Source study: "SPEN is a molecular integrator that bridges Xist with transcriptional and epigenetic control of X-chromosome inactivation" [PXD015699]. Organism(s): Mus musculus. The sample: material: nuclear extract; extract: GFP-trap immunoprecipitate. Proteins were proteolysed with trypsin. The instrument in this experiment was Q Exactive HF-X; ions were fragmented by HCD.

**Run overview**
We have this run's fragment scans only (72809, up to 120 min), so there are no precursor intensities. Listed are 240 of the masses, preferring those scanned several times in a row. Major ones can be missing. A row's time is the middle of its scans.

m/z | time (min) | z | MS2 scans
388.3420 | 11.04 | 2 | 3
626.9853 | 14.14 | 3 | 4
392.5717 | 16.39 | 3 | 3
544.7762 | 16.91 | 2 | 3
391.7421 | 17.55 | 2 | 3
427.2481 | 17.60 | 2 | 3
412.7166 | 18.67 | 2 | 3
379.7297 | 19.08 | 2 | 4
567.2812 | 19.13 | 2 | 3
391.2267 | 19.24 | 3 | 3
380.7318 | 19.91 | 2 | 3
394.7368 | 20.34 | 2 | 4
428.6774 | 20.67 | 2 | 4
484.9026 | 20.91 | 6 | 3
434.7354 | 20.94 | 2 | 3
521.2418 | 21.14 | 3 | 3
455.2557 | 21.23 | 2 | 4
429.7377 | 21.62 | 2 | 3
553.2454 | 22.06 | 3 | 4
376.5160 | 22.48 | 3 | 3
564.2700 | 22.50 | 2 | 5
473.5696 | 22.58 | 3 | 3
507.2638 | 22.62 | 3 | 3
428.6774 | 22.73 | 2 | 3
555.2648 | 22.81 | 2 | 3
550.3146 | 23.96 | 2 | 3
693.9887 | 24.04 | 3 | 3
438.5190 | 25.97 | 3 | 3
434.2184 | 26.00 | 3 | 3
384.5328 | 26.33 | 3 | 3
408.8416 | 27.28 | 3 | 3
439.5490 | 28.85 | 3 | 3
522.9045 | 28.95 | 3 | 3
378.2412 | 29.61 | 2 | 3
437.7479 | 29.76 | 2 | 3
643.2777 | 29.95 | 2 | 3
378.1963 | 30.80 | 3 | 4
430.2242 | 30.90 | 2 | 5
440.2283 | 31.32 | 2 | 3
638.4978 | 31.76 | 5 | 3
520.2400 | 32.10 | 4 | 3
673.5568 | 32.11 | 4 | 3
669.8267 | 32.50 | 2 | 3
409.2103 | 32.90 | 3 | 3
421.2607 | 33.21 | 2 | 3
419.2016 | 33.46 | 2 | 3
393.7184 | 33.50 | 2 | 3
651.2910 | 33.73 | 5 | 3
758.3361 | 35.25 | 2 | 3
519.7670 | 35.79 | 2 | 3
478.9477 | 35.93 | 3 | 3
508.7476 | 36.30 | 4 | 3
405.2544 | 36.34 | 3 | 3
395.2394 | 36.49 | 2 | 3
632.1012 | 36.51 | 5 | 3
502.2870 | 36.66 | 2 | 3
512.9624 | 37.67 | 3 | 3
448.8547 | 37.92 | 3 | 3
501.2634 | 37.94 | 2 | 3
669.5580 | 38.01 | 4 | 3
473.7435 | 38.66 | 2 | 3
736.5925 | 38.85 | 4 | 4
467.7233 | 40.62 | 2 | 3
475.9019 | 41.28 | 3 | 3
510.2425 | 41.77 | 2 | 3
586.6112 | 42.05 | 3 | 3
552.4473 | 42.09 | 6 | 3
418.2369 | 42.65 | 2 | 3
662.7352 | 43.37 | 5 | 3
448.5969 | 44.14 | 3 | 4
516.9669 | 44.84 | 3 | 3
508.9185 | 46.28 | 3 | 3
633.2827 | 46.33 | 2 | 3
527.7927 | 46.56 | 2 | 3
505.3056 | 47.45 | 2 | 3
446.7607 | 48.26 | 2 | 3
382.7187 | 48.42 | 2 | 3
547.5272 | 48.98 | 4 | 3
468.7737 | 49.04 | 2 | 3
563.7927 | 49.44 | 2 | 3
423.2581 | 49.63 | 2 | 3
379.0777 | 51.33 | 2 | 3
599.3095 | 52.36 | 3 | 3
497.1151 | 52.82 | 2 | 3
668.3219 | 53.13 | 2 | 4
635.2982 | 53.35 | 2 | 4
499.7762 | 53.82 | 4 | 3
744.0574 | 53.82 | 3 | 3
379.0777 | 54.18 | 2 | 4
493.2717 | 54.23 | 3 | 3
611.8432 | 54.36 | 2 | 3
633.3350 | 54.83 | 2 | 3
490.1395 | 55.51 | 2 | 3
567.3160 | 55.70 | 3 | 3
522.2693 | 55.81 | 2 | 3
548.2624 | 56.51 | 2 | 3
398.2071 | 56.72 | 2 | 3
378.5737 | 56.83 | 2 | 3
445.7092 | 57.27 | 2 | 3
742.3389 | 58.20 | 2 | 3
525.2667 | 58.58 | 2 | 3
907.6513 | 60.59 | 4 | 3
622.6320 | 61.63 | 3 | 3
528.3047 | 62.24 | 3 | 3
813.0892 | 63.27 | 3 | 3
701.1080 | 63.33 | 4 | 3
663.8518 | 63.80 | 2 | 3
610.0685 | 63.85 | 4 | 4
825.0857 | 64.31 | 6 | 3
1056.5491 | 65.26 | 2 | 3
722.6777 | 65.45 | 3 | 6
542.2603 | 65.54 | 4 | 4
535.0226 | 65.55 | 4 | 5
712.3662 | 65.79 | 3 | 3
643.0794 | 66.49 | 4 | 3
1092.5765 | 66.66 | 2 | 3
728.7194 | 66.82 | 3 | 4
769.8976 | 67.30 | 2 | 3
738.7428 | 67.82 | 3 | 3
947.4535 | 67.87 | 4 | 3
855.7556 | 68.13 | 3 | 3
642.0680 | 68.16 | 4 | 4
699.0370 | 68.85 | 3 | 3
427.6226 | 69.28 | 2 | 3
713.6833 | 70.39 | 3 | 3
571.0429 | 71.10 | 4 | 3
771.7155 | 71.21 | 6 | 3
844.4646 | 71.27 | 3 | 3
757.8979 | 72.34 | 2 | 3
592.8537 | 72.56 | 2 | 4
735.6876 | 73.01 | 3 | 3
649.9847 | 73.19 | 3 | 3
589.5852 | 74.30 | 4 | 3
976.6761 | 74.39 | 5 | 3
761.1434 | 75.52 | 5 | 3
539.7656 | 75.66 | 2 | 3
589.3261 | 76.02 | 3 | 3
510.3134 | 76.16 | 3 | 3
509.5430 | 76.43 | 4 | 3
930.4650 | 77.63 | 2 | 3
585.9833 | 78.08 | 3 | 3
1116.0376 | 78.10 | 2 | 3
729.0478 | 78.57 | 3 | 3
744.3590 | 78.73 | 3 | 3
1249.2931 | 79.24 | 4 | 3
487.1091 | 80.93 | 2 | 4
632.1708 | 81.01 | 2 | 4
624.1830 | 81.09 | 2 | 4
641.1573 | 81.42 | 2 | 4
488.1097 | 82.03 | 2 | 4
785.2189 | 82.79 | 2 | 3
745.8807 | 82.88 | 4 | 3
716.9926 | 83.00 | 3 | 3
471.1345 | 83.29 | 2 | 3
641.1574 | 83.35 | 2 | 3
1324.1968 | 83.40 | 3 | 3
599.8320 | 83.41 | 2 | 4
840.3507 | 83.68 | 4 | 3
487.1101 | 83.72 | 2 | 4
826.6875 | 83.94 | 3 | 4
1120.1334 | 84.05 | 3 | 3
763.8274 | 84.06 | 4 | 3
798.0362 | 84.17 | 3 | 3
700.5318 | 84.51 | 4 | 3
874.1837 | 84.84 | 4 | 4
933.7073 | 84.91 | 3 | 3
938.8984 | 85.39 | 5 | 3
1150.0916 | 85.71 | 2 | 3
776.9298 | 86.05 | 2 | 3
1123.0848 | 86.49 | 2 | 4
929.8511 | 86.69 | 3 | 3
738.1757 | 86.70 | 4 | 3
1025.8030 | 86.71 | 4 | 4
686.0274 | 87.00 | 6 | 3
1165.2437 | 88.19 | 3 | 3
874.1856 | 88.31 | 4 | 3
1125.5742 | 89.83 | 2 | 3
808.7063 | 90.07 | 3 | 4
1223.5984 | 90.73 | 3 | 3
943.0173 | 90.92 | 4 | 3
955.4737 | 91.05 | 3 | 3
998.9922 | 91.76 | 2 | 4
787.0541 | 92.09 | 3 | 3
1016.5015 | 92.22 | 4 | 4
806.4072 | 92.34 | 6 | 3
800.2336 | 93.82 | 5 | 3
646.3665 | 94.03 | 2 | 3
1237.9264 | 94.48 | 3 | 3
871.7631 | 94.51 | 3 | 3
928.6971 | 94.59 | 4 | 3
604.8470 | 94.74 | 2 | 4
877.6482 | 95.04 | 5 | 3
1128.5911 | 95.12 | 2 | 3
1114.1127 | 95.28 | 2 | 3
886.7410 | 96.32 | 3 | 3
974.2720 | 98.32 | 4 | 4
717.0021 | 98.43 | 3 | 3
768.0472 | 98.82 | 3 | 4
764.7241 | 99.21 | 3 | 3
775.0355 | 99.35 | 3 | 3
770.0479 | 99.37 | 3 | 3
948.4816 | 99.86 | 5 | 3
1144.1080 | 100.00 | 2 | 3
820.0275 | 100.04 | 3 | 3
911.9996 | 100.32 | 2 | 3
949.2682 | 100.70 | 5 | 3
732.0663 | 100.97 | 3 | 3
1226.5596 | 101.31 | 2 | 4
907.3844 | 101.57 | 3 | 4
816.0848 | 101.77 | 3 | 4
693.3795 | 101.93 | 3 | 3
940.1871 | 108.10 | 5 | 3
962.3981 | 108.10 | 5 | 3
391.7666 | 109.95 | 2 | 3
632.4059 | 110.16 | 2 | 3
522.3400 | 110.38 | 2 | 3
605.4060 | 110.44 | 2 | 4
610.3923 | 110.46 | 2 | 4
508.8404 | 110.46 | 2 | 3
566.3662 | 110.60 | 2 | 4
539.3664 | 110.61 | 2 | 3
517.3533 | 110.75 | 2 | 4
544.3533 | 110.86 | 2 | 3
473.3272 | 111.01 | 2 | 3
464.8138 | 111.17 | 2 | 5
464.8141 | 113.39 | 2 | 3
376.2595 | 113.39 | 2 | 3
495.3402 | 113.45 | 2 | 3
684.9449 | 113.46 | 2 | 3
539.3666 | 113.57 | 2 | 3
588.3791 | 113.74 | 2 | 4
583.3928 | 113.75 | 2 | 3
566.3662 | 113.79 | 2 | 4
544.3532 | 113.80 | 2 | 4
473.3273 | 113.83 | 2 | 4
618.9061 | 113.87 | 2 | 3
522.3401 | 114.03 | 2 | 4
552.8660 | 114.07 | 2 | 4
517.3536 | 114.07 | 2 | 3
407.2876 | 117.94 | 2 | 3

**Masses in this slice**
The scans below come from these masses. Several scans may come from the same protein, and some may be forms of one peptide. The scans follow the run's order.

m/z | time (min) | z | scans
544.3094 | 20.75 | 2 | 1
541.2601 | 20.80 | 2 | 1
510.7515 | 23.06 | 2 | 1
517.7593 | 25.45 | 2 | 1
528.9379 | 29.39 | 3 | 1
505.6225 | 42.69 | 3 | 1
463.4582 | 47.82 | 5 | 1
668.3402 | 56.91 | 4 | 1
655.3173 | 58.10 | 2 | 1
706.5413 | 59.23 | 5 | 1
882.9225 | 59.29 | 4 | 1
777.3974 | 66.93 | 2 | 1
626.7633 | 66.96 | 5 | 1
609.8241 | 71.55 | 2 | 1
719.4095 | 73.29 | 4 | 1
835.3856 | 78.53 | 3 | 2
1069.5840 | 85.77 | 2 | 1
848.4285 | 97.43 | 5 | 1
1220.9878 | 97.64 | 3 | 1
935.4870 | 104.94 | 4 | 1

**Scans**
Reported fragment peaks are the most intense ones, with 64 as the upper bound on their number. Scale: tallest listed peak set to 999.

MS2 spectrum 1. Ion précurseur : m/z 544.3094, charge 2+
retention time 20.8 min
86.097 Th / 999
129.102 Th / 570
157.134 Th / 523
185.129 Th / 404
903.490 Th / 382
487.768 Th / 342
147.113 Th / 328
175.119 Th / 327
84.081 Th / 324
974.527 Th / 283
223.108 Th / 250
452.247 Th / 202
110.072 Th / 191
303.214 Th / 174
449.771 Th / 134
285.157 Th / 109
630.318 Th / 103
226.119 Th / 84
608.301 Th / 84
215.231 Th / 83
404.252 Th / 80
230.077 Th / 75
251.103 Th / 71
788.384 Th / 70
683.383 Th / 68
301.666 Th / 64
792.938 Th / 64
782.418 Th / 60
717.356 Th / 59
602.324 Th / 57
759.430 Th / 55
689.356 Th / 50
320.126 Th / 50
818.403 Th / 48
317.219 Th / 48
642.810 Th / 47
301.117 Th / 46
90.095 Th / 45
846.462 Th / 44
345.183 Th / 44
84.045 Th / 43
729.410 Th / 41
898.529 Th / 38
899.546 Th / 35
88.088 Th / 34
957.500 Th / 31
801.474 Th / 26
Possible identities:
* IAGSNLQKEK [very strong]
Labelled peaks:
* 147.113 = y1
* 404.252 = y3
* 759.430 = y6
* 846.462 = y7
* 903.490 = y8
* 452.247 = y8++
* 974.527 = y9
* 487.768 = y9++
* 185.129 = b2
* 129.102 = y1-H2O
* 957.500 = y9-NH3
* 157.134 = a2
* 84.045 = immonium E-H2O
* 84.081 = immonium K-NH3
* 86.097 = immonium L/I

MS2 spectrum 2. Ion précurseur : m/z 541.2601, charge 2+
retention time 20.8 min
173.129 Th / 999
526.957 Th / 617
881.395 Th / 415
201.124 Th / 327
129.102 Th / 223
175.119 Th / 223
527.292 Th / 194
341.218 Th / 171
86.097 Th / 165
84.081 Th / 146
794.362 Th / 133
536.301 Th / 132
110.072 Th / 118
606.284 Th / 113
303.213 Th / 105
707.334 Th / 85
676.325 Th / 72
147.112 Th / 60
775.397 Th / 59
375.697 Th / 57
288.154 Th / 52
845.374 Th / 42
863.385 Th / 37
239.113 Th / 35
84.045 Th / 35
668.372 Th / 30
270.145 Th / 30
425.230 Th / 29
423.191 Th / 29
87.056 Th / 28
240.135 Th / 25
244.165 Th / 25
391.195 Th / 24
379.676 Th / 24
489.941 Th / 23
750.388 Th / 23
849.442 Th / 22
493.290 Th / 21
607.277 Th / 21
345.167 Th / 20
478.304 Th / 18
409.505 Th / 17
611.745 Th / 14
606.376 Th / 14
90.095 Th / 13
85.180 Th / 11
Possible identities:
* SLSSTTNTDR [very strong]
Labelled peaks:
* 175.119 = y1
* 391.195 = y3
* 606.284 = y5
* 707.334 = y6
* 794.362 = y7
* 881.395 = y8
* 201.124 = b2
* 288.154 = b3
* 345.167 = y6-H2O++
* 863.385 = y8-H2O
* 270.145 = b3-H2O
* 173.129 = a2
* 86.097 = immonium L/I
* 87.056 = immonium N

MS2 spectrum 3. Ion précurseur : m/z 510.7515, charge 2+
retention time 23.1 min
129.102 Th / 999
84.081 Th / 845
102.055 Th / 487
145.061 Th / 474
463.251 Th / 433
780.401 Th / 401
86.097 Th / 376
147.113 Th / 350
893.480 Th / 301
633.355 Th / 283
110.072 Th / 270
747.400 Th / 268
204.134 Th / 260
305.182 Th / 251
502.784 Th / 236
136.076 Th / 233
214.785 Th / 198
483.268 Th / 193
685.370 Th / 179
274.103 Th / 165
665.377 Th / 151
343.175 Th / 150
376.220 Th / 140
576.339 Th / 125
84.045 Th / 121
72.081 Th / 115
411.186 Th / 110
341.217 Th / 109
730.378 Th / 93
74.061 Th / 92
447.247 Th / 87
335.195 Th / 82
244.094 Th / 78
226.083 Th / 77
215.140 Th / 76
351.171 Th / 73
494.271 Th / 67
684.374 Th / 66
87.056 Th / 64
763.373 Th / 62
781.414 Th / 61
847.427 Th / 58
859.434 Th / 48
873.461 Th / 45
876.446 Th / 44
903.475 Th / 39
Possible identities:
* SGENGLSATGK [very strong]
Labelled peaks:
* 147.113 = y1
* 204.134 = y2
* 305.182 = y3
* 376.220 = y4
* 463.251 = y5
* 576.339 = y6
* 633.355 = y7
* 747.400 = y8
* 876.446 = y9
* 145.061 = b2
* 274.103 = b3
* 129.102 = y1-H2O
* 730.378 = y8-NH3
* 74.061 = immonium T
* 84.045 = immonium E-H2O
* 84.081 = immonium K-NH3
* 86.097 = immonium L/I
* 87.056 = immonium N
* 102.055 = immonium E

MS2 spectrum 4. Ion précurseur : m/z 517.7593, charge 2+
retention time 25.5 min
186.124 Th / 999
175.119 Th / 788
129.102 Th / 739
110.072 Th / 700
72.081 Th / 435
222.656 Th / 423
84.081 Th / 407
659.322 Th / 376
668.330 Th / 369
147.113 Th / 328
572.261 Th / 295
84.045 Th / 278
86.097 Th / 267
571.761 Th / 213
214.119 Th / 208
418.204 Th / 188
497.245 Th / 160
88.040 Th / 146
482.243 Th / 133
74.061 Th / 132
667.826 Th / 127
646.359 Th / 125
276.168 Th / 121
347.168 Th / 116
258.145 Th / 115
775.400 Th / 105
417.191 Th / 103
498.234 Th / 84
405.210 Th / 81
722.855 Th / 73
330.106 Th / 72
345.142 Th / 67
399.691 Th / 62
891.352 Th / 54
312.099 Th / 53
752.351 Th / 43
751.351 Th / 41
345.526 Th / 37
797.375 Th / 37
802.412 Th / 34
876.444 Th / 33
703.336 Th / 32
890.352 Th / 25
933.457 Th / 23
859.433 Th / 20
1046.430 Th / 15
Possible identities:
* TGTEQLETR [very strong]
Labelled peaks:
* 175.119 = y1
* 276.168 = y2
* 405.210 = y3
* 646.359 = y5
* 775.400 = y6
* 876.444 = y7
* 74.061 = a1
* 84.045 = immonium E-H2O
* 86.097 = immonium L/I

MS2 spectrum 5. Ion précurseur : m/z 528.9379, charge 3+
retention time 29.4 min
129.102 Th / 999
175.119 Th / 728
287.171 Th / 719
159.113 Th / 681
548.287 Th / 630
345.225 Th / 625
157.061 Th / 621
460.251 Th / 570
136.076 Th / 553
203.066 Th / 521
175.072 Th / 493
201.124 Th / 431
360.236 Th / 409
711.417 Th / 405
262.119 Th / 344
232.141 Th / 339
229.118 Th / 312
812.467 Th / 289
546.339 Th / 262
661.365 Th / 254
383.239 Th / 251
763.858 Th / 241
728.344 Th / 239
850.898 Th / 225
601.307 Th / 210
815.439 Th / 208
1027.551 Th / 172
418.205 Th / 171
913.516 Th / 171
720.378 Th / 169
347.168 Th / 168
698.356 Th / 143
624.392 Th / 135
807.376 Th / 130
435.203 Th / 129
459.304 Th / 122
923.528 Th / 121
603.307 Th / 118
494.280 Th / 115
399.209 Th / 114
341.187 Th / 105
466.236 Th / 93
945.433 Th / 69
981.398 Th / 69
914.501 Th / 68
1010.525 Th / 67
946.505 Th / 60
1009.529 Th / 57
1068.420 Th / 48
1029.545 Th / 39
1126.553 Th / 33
Possible identities:
* SDLNQNTTSIQHVK [very strong]
Labelled peaks:
* 383.239 = y3
* 624.392 = y5
* 711.417 = y6
* 812.467 = y7
* 913.516 = y8
* 1027.551 = y9
* 203.066 = b2
* 129.102 = y1-H2O
* 494.280 = y4-NH3
* 1009.529 = y9-H2O
* 1010.525 = y9-NH3
* 175.072 = a2

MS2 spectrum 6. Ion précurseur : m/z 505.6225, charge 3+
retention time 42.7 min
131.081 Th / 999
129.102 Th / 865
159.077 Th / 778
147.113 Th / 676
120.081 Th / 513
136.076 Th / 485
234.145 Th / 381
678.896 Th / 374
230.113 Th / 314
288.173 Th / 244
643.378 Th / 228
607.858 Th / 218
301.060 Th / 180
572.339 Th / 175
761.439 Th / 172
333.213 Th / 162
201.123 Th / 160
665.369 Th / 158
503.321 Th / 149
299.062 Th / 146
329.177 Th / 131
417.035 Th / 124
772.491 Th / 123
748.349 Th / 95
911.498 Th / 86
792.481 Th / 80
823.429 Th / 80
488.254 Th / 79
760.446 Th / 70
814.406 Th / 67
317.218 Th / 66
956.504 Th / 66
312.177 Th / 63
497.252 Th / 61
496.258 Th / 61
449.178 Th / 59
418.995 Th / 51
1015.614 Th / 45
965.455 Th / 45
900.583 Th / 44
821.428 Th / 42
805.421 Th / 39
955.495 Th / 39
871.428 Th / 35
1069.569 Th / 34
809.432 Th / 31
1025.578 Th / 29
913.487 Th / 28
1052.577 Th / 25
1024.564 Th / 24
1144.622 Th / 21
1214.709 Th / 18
Possible identities:
* SAAAAGADKAVVGIVSK [very strong]
Labelled peaks:
* 147.113 = y1
* 234.145 = y2
* 333.213 = y3
* 503.321 = y5
* 772.491 = y8
* 900.583 = y9
* 1015.614 = y10
* 572.339 = y12++
* 1214.709 = y13
* 607.858 = y13++
* 643.378 = y14++
* 678.896 = y15++
* 159.077 = b2
* 230.113 = b3
* 814.406 = b10
* 1069.569 = b13
* 129.102 = y1-H2O
* 131.081 = a2

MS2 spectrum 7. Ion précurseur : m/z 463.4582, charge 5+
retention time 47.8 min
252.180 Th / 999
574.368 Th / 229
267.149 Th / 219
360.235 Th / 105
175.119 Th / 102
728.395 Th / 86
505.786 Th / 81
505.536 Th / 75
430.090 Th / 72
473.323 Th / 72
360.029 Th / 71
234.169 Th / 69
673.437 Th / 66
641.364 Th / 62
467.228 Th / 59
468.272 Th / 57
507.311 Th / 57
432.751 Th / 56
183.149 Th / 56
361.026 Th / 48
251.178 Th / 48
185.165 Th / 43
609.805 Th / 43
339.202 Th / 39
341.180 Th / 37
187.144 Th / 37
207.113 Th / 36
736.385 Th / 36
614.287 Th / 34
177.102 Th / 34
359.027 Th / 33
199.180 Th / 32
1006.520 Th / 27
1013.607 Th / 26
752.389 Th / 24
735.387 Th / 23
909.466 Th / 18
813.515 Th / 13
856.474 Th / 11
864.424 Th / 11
Possible identities:
* FFPPLQKPESEPDKVTIGKR [strong]
Labelled peaks:
* 175.119 = y1
* 360.235 = y3
* 473.323 = y4
* 574.368 = y5
* 673.437 = y6
* 1013.607 = y9
* 507.311 = y9++
* 728.395 = y13++
* 856.474 = y15++
* 641.364 = y17+++
* 267.149 = a2
* 339.202 = int. PLQ
* 341.180 = int. PDK

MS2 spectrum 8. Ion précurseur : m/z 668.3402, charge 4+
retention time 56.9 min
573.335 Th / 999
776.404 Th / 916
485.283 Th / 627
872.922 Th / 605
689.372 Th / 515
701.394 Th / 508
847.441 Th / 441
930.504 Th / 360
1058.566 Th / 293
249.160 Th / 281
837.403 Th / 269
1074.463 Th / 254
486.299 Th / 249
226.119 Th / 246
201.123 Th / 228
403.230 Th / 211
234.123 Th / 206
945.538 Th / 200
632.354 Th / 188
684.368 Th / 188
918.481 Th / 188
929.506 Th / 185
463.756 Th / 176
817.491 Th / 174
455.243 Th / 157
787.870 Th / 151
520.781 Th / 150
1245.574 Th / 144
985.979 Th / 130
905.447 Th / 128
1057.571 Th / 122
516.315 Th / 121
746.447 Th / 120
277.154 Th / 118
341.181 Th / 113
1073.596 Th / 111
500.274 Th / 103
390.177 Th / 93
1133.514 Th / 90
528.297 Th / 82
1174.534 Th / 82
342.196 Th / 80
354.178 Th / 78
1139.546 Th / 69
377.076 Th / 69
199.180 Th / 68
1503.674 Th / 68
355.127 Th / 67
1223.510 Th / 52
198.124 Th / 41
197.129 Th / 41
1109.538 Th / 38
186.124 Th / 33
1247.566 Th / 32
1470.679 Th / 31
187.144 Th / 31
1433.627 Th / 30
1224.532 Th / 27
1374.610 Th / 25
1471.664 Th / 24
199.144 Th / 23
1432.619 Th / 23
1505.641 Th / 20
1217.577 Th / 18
Possible identities:
* IKEEPLDDEYDRAVAPQQGLLDR [strong]
Labelled peaks:
* 403.230 = y3
* 516.315 = y4
* 573.335 = y5
* 701.394 = y6
* 463.756 = y8++
* 500.274 = b4
* 787.870 = b13++
* 837.403 = b14++
* 872.922 = b15++
* 684.368 = y6-NH3
* 342.196 = y6-H2O++
* 455.243 = y8-NH3++
* 354.178 = int. PQQ

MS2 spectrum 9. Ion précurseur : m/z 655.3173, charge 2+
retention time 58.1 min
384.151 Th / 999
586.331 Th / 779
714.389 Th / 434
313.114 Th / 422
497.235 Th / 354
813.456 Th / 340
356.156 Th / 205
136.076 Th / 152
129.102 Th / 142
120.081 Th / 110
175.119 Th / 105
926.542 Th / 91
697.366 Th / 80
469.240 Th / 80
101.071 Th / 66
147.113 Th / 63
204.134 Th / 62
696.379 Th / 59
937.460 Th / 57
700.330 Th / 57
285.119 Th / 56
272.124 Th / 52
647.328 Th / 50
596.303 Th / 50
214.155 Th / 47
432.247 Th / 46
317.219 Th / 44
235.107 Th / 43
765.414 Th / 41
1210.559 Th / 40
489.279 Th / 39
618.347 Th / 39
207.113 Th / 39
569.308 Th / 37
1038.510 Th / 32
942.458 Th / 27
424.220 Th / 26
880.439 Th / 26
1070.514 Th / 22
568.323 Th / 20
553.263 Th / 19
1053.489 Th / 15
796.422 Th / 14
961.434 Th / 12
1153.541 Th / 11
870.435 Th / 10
Possible identities:
* VGDTGDFSVDLGK [very strong]
Labelled peaks:
* 147.113 = y1
* 204.134 = y2
* 317.219 = y3
* 432.247 = y4
* 618.347 = y6
* 765.414 = y7
* 880.439 = y8
* 937.460 = y9
* 469.240 = y9++
* 1038.510 = y10
* 1153.541 = y11
* 1210.559 = y12
* 272.124 = b3
* 129.102 = a2
* 120.081 = immonium F

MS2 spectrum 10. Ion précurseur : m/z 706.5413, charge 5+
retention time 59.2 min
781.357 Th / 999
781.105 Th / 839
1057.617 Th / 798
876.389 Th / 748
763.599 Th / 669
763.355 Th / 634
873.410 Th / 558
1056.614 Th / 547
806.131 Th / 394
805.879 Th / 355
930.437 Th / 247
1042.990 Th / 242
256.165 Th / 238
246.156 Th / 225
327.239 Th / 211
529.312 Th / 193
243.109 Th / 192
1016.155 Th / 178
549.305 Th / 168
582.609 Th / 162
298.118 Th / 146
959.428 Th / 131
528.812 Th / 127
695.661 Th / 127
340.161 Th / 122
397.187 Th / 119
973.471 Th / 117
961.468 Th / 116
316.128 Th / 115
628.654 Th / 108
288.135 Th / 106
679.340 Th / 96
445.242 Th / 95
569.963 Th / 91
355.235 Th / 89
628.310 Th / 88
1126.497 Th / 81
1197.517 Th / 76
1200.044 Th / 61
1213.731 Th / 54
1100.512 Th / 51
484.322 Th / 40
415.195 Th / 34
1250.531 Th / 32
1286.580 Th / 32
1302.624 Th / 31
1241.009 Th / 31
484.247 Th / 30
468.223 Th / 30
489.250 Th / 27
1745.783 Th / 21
Possible identities:
* AANQVEETLHTHLPQNPETNFRDSSYPFASK [weak]
Labelled peaks:
* 549.305 = y5
* 873.410 = y15++
* 582.609 = y15+++
* 930.437 = y16++
* 1042.990 = y18++
* 695.661 = y18+++
* 484.247 = b5

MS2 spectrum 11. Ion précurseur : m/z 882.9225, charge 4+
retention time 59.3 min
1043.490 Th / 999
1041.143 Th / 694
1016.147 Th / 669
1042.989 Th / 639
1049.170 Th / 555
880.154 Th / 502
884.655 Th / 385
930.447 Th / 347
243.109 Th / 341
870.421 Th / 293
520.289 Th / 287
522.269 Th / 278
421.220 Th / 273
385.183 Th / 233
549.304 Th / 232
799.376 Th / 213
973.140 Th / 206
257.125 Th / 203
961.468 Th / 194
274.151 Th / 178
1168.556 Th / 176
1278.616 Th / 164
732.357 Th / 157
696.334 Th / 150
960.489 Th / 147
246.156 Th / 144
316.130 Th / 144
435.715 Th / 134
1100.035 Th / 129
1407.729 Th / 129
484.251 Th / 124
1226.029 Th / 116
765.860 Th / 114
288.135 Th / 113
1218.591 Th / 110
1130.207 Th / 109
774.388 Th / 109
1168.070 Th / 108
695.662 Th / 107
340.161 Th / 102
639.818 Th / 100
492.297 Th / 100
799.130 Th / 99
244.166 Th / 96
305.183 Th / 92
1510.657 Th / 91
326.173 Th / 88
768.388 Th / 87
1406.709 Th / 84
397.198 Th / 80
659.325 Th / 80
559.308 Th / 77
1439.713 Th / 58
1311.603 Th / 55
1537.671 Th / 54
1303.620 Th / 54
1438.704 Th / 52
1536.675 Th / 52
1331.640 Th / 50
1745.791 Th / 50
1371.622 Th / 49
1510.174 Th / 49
Possible identities:
* AANQVEETLHTHLPQNPETNFRDSSYPFASK [strong]
Labelled peaks:
* 305.183 = y3
* 549.304 = y5
* 1745.791 = y15
* 930.447 = y16++
* 1042.989 = y18++
* 695.662 = y18+++
* 1168.070 = y20++
* 1218.591 = y21++
* 257.125 = b3
* 385.183 = b4
* 484.251 = b5
* 1331.640 = b12
* 1278.616 = y22-NH3++
* 340.161 = int. PQN
* 1043.490 = y18++ M+1

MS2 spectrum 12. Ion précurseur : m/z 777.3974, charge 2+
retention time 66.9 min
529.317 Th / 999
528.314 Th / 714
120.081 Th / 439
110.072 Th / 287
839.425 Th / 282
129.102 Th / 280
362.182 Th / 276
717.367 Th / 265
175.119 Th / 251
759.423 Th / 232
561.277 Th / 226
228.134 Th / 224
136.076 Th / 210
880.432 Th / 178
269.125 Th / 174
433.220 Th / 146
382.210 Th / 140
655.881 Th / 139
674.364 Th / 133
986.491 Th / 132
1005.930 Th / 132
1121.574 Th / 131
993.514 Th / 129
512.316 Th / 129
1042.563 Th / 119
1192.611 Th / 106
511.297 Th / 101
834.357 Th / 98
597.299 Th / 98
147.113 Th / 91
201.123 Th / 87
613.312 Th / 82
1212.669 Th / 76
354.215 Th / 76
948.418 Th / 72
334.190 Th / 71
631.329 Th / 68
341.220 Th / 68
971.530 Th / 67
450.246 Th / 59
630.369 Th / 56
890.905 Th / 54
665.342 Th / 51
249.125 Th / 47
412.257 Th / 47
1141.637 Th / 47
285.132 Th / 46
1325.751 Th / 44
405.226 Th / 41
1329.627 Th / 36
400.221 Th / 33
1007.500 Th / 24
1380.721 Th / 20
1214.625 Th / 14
Possible identities:
* (pyro)-QLHAQLYPTWSAR [very strong]
Labelled peaks:
* 175.119 = y1
* 717.367 = y6
* 880.432 = y7
* 993.514 = y8
* 1121.574 = y9
* 1192.611 = y10
* 665.342 = y11++
* 362.182 = b3
* 433.220 = b4
* 561.277 = b5
* 674.364 = b6
* 334.190 = a3
* 405.226 = a4
* 450.246 = int. LHAQ
* 110.072 = immonium H
* 136.076 = immonium Y
Likely interfering peptide: RIIEPDDFLDDLDDEDYEEDTPKRR [z=4] - b4 512.316, b7 839.425, b8 986.491, b11 1329.627

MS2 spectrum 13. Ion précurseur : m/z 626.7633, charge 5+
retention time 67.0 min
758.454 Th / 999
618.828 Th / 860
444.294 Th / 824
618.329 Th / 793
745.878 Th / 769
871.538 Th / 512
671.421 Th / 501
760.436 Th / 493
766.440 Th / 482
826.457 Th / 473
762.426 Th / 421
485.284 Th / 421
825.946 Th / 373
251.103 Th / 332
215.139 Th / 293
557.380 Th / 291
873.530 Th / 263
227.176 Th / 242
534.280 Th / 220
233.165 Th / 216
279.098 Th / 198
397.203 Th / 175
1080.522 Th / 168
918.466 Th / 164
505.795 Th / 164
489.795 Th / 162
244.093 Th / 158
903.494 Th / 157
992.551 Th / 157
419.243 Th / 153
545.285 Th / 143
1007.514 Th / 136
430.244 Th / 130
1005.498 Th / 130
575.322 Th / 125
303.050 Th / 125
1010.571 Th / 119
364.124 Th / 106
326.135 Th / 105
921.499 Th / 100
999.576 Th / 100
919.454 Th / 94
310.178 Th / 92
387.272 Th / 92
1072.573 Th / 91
Possible identities:
* VRRLPQVEPGNATLKDSLGVQLSNLGIVR [strong]
Labelled peaks:
* 387.272 = y3
* 444.294 = y4
* 557.380 = y5
* 671.421 = y6
* 758.454 = y7
* 871.538 = y8
* 489.795 = b8++
* 766.440 = b14++

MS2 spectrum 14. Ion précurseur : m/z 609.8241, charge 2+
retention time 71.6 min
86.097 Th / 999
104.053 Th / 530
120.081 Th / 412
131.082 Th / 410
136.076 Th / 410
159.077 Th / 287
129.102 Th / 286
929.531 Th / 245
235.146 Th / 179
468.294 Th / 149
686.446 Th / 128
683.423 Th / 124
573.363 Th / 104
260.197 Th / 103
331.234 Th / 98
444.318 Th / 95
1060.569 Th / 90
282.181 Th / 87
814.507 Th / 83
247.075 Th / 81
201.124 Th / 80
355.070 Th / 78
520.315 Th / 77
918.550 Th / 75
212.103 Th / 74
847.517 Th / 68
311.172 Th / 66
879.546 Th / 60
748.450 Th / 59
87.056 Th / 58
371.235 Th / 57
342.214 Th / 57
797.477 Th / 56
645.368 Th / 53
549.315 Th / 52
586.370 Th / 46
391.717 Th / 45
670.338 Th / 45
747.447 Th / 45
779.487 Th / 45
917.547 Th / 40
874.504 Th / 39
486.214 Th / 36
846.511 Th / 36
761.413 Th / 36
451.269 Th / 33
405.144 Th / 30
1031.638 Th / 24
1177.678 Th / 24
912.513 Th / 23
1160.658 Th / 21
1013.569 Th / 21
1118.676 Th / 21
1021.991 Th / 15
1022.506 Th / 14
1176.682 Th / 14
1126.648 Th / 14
Possible identities:
* SAMDQLELALK [very strong]
Labelled peaks:
* 260.197 = y2
* 331.234 = y3
* 444.318 = y4
* 573.363 = y5
* 686.446 = y6
* 814.507 = y7
* 929.531 = y8
* 1060.569 = y9
* 159.077 = b2
* 405.144 = b4
* 129.102 = y1-H2O
* 797.477 = y7-NH3
* 912.513 = y8-NH3
* 131.082 = a2
* 247.075 = int. MD
* 86.097 = immonium L/I
* 104.053 = immonium M

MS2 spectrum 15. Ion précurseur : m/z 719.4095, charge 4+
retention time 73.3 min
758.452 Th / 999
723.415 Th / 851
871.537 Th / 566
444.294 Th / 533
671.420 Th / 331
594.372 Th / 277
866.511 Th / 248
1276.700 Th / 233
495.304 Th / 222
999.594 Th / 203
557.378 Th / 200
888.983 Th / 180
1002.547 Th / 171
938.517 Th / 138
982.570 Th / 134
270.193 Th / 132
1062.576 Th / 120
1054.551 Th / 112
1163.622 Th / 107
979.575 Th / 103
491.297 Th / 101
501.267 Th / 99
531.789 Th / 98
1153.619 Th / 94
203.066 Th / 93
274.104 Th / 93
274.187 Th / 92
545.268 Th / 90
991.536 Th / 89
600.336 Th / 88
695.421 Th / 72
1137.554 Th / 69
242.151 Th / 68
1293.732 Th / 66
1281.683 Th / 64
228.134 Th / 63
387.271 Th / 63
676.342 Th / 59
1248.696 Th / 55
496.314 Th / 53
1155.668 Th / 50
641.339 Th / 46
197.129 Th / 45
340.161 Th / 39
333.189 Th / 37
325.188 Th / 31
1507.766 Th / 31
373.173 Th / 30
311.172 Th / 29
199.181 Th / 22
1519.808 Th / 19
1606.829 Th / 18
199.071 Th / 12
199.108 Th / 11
Against scan 13, the neutral mass is about 255.17 Da lighter. Recurring here: scan 13's y3, y4, y5, y6, y7 and y8.
Possible identities:
* RLPQVEPGNATLKDSLGVQLSNLGIVR [very strong]
Labelled peaks:
* 274.187 = y2
* 387.271 = y3
* 444.294 = y4
* 557.378 = y5
* 671.420 = y6
* 758.452 = y7
* 871.537 = y8
* 999.594 = y9
* 270.193 = b2
* 495.304 = b4
* 594.372 = b5
* 723.415 = b6
* 991.536 = b9
* 1062.576 = b10
* 531.789 = b10++
* 1163.622 = b11
* 1276.700 = b12
* 888.983 = b17++
* 938.517 = b18++
* 1002.547 = b19++
* 982.570 = y9-NH3
* 491.297 = y9-H2O++
* 695.421 = a6
* 203.066 = int. DS
* 228.134 = int. QV
* 242.151 = int. QL
* 325.188 = int. PQV
* 340.161 = int. PGNA
* 373.173 = int. DSLG

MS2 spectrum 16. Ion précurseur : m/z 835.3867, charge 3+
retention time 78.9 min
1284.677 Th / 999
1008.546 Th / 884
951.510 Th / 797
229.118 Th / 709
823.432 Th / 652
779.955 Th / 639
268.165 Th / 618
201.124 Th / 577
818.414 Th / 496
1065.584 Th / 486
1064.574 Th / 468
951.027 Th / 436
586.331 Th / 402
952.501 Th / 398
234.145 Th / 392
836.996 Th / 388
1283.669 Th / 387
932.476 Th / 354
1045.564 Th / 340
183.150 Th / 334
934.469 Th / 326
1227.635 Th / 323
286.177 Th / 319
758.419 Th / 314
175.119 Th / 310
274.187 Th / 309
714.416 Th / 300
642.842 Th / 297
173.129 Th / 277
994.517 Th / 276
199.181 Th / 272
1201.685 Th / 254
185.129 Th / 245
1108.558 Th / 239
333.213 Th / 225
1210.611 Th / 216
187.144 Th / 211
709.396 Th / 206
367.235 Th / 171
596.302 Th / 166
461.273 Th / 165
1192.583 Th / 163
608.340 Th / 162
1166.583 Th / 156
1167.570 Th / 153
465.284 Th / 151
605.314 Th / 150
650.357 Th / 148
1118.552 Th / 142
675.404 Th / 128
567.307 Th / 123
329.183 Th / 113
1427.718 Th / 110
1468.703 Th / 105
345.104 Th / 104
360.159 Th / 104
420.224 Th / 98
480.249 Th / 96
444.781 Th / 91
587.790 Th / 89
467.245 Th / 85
Possible identities:
* VEMEDSELDTQYLQNTFQVSK [very strong]
Labelled peaks:
* 234.145 = y2
* 333.213 = y3
* 461.273 = y4
* 608.340 = y5
* 823.432 = y7
* 1064.574 = y9
* 1227.635 = y10
* 229.118 = b2
* 360.159 = b3
* 934.469 = y8-NH3
* 467.245 = y8-H2O++
* 1210.611 = y10-NH3
* 605.314 = y10-H2O++
* 201.124 = a2
* 1065.584 = y9 M+1

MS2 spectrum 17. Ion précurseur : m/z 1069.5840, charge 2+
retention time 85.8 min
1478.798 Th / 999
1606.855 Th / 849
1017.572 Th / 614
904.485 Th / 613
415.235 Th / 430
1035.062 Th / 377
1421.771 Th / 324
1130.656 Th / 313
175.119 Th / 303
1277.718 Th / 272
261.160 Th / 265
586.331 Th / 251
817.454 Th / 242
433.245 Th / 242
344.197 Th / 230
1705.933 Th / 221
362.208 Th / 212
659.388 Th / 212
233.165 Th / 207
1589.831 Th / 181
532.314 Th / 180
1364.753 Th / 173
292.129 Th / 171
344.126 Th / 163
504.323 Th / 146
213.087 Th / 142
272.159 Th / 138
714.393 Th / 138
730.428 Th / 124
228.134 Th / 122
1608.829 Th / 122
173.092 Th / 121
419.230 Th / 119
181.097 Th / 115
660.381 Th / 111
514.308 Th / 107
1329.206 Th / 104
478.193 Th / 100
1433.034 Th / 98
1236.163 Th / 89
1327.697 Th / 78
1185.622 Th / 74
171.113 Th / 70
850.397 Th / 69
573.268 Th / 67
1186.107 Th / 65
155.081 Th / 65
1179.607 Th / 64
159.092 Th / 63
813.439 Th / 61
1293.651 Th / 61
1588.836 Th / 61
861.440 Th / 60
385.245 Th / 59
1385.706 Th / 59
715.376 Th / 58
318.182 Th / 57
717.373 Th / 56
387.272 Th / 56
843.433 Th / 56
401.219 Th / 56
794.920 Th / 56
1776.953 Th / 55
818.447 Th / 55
Possible identities:
* FLTAVQGGSFILSSAGSQLVR [moderate]
Labelled peaks:
* 175.119 = y1
* 387.272 = y3
* 659.388 = y6
* 730.428 = y7
* 817.454 = y8
* 904.485 = y9
* 1017.572 = y10
* 1130.656 = y11
* 1277.718 = y12
* 1364.753 = y13
* 1421.771 = y14
* 1478.798 = y15
* 1606.855 = y16
* 1705.933 = y17
* 1776.953 = y18
* 261.160 = b2
* 362.208 = b3
* 433.245 = b4
* 532.314 = b5
* 861.440 = b9
* 1588.836 = y16-H2O
* 1589.831 = y16-NH3
* 794.920 = y16-H2O++
* 344.197 = b3-H2O
* 415.235 = b4-H2O
* 514.308 = b5-H2O
* 843.433 = b9-H2O
* 233.165 = a2
* 155.081 = int. TA-H2O
* 171.113 = int. AV
* 173.092 = int. TA
* 228.134 = int. VQ
* 272.159 = int. TAV
* 292.129 = int. GSF
* 385.245 = int. LTAV

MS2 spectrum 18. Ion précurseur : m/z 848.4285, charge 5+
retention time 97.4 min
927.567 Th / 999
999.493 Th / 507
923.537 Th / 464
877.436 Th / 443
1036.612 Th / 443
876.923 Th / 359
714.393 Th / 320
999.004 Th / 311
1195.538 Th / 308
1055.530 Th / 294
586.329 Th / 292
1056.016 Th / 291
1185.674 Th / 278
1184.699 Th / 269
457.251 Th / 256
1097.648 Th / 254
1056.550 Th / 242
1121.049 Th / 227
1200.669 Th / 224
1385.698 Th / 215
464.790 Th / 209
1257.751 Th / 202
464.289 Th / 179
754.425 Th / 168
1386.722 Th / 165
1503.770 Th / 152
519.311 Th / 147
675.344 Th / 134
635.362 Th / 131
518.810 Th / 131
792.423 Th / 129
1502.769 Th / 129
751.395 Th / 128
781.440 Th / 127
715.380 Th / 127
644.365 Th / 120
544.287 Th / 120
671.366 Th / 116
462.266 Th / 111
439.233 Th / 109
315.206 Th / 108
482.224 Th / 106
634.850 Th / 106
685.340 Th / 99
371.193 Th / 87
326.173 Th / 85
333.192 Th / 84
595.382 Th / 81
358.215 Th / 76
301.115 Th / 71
Possible identities:
* RPQDGAFFKGPAYPGYPFLMIPDLSSPYLSNGPLSPGGAR [weak]
Labelled peaks:
* 457.251 = y5
* 544.287 = y6
* 754.425 = y8
* 1385.698 = y14
* 876.923 = b16++
* 999.004 = b18++
* 1055.530 = b19++
* 1121.049 = b20++
* 1056.016 = y21-H2O++
* 301.115 = int. QDG
* 326.173 = int. IPD
* 333.192 = int. FKG
* 358.215 = int. PFL

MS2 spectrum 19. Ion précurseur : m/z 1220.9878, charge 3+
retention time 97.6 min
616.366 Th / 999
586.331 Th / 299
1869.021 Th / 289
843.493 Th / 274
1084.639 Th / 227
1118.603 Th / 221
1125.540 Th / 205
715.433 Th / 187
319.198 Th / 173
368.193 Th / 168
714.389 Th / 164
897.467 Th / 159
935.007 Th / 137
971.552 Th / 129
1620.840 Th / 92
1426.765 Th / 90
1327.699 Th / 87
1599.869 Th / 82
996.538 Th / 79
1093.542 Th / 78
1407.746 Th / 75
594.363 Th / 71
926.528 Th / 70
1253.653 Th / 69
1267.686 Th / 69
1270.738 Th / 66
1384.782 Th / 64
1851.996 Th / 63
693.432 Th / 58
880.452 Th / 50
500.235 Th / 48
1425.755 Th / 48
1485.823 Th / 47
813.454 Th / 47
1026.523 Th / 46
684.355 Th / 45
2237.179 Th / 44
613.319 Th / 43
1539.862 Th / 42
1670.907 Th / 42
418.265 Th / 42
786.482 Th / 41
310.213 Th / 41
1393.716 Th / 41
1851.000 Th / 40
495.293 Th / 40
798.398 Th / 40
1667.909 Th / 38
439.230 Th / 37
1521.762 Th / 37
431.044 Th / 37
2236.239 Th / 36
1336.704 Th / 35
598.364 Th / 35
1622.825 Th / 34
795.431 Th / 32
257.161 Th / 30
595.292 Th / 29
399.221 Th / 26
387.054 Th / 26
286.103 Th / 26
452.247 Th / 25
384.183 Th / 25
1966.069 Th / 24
Possible identities:
* DSTPVIANVVSLASAPAAQPTANTNSVLQGAVPTVTAK [very strong]
Labelled peaks:
* 319.198 = y3
* 418.265 = y4
* 616.366 = y6
* 715.433 = y7
* 843.493 = y9
* 971.552 = y10
* 1084.639 = y11
* 1270.738 = y13
* 1384.782 = y14
* 1485.823 = y15
* 1599.869 = y16
* 1670.907 = y17
* 1869.021 = y19
* 935.007 = y19++
* 1118.603 = y23++
* 500.235 = b5
* 613.319 = b6
* 684.355 = b7
* 798.398 = b8
* 897.467 = b9
* 996.538 = b10
* 1267.686 = b13
* 1425.755 = b15
* 1851.000 = y19-H2O
* 1851.996 = y19-NH3
* 286.103 = b3-H2O
* 1336.704 = b14-H2O
* 1407.746 = b15-H2O
* 310.213 = int. PVI
* 368.193 = int. PAAQ
* 399.221 = int. PTVT
* 495.293 = int. PVIAN
* 594.363 = int. PVIANV

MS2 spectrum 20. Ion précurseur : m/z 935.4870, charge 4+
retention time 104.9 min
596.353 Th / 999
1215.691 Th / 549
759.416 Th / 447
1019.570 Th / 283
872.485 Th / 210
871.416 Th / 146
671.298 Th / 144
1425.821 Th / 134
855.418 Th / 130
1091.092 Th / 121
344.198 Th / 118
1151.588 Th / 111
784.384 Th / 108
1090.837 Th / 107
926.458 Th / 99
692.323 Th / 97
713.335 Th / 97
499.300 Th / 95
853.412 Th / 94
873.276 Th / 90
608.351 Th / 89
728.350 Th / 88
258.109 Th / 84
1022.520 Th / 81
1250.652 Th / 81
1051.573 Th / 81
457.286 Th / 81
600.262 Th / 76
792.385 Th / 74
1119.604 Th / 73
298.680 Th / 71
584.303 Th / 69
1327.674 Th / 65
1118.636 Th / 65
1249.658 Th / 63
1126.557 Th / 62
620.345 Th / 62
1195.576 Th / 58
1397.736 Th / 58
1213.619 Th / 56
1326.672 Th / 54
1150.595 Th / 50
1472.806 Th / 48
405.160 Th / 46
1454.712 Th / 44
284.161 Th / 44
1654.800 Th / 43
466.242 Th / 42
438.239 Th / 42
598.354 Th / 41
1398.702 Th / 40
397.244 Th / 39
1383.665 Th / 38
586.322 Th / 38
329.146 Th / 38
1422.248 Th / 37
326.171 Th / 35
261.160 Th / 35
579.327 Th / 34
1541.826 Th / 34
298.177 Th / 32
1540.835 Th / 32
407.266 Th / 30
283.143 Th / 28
Possible identities:
* TVPVSSNDAPSGTLQEAAALTSTDPLPVFLYPPVQR [strong]
Labelled peaks:
* 499.300 = y4
* 596.353 = y5
* 298.680 = y5++
* 759.416 = y6
* 1019.570 = y8
* 1118.636 = y9
* 1215.691 = y10
* 608.351 = y10++
* 1425.821 = y12
* 298.177 = b3
* 397.244 = b4
* 871.416 = b9
* 1454.712 = b15
* 1654.800 = b17
* 579.327 = y5-NH3
* 853.412 = b9-H2O
* 258.109 = int. QE
* 261.160 = int. FL
* 284.161 = int. PVS
* 326.171 = int. DPL
* 329.146 = int. QEA
* 344.198 = int. PVF
* 405.160 = int. TSTD
* 407.266 = int. PLPV
* 457.286 = int. LPVF
* 584.303 = int. PSGTLQ
* 600.262 = int. PVSSND
* 620.345 = int. PVFLY

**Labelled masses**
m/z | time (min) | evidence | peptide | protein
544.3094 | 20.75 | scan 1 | IAGSNLQKEK | Brca1
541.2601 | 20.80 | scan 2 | SLSSTTNTDR | Zdbf2
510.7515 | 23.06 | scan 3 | SGENGLSATGK | Brca1
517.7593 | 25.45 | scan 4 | TGTEQLETR | Brca1
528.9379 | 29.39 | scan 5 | SDLNQNTTSIQHVK | Zdbf2
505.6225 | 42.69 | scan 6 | SAAAAGADKAVVGIVSK | Brca1
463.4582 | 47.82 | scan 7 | FFPPLQKPESEPDKVTIGKR | Zmym4
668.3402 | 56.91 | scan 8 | IKEEPLDDEYDRAVAPQQGLLDR | Zmym4
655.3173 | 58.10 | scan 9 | VGDTGDFSVDLGK | Zdbf2
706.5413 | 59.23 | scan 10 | AANQVEETLHTHLPQNPETNFRDSSYPFASK (uncertain) | Zmym4, if the peptide is right
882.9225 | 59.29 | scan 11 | AANQVEETLHTHLPQNPETNFRDSSYPFASK | Zmym4
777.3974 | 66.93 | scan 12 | (pyro)-QLHAQLYPTWSAR | Tcf7l1
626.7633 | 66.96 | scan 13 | VRRLPQVEPGNATLKDSLGVQLSNLGIVR | Brca1
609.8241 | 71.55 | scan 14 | SAMDQLELALK | Zdbf2
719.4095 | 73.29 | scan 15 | RLPQVEPGNATLKDSLGVQLSNLGIVR | Brca1
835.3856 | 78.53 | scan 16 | VEMEDSELDTQYLQNTFQVSK | Brca1
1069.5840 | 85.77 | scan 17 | FLTAVQGGSFILSSAGSQLVR (uncertain) | -
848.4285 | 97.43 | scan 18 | RPQDGAFFKGPAYPGYPFLMIPDLSSPYLSNGPLSPGGAR (uncertain) | a variant or close relative of Tcf7l1, if the peptide is right
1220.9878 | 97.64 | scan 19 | DSTPVIANVVSLASAPAAQPTANTNSVLQGAVPTVTAK | Zmym4
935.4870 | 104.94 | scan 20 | TVPVSSNDAPSGTLQEAAALTSTDPLPVFLYPPVQR | Pogz

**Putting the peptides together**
- Scans 1, 3, 4, 6, 13, 15 and 16: 7 peptides of Breast cancer type 1 susceptibility protein homolog (Brca1, P48754). These scans cover residues 134-162, 551-560, 721-729, 835-855, 943-953 and 1561-1577 of its 1812 residues.
- Scans 2, 5, 9 and 14: 4 peptides of DBF4-type zinc finger-containing protein 2 homolog (Zdbf2, Q5SS00). These scans cover residues 1145-1155, 1873-1886, 1889-1901 and 2469-2478 of its 2493 residues.
- Scans 7, 8, 11 and 19: 4 peptides of Zinc finger MYM-type protein 4 (Zmym4, A2A791). These scans cover residues 202-232, 249-271, 882-919 and 1426-1445 of its 1549 residues. Scan 10 may belong here too.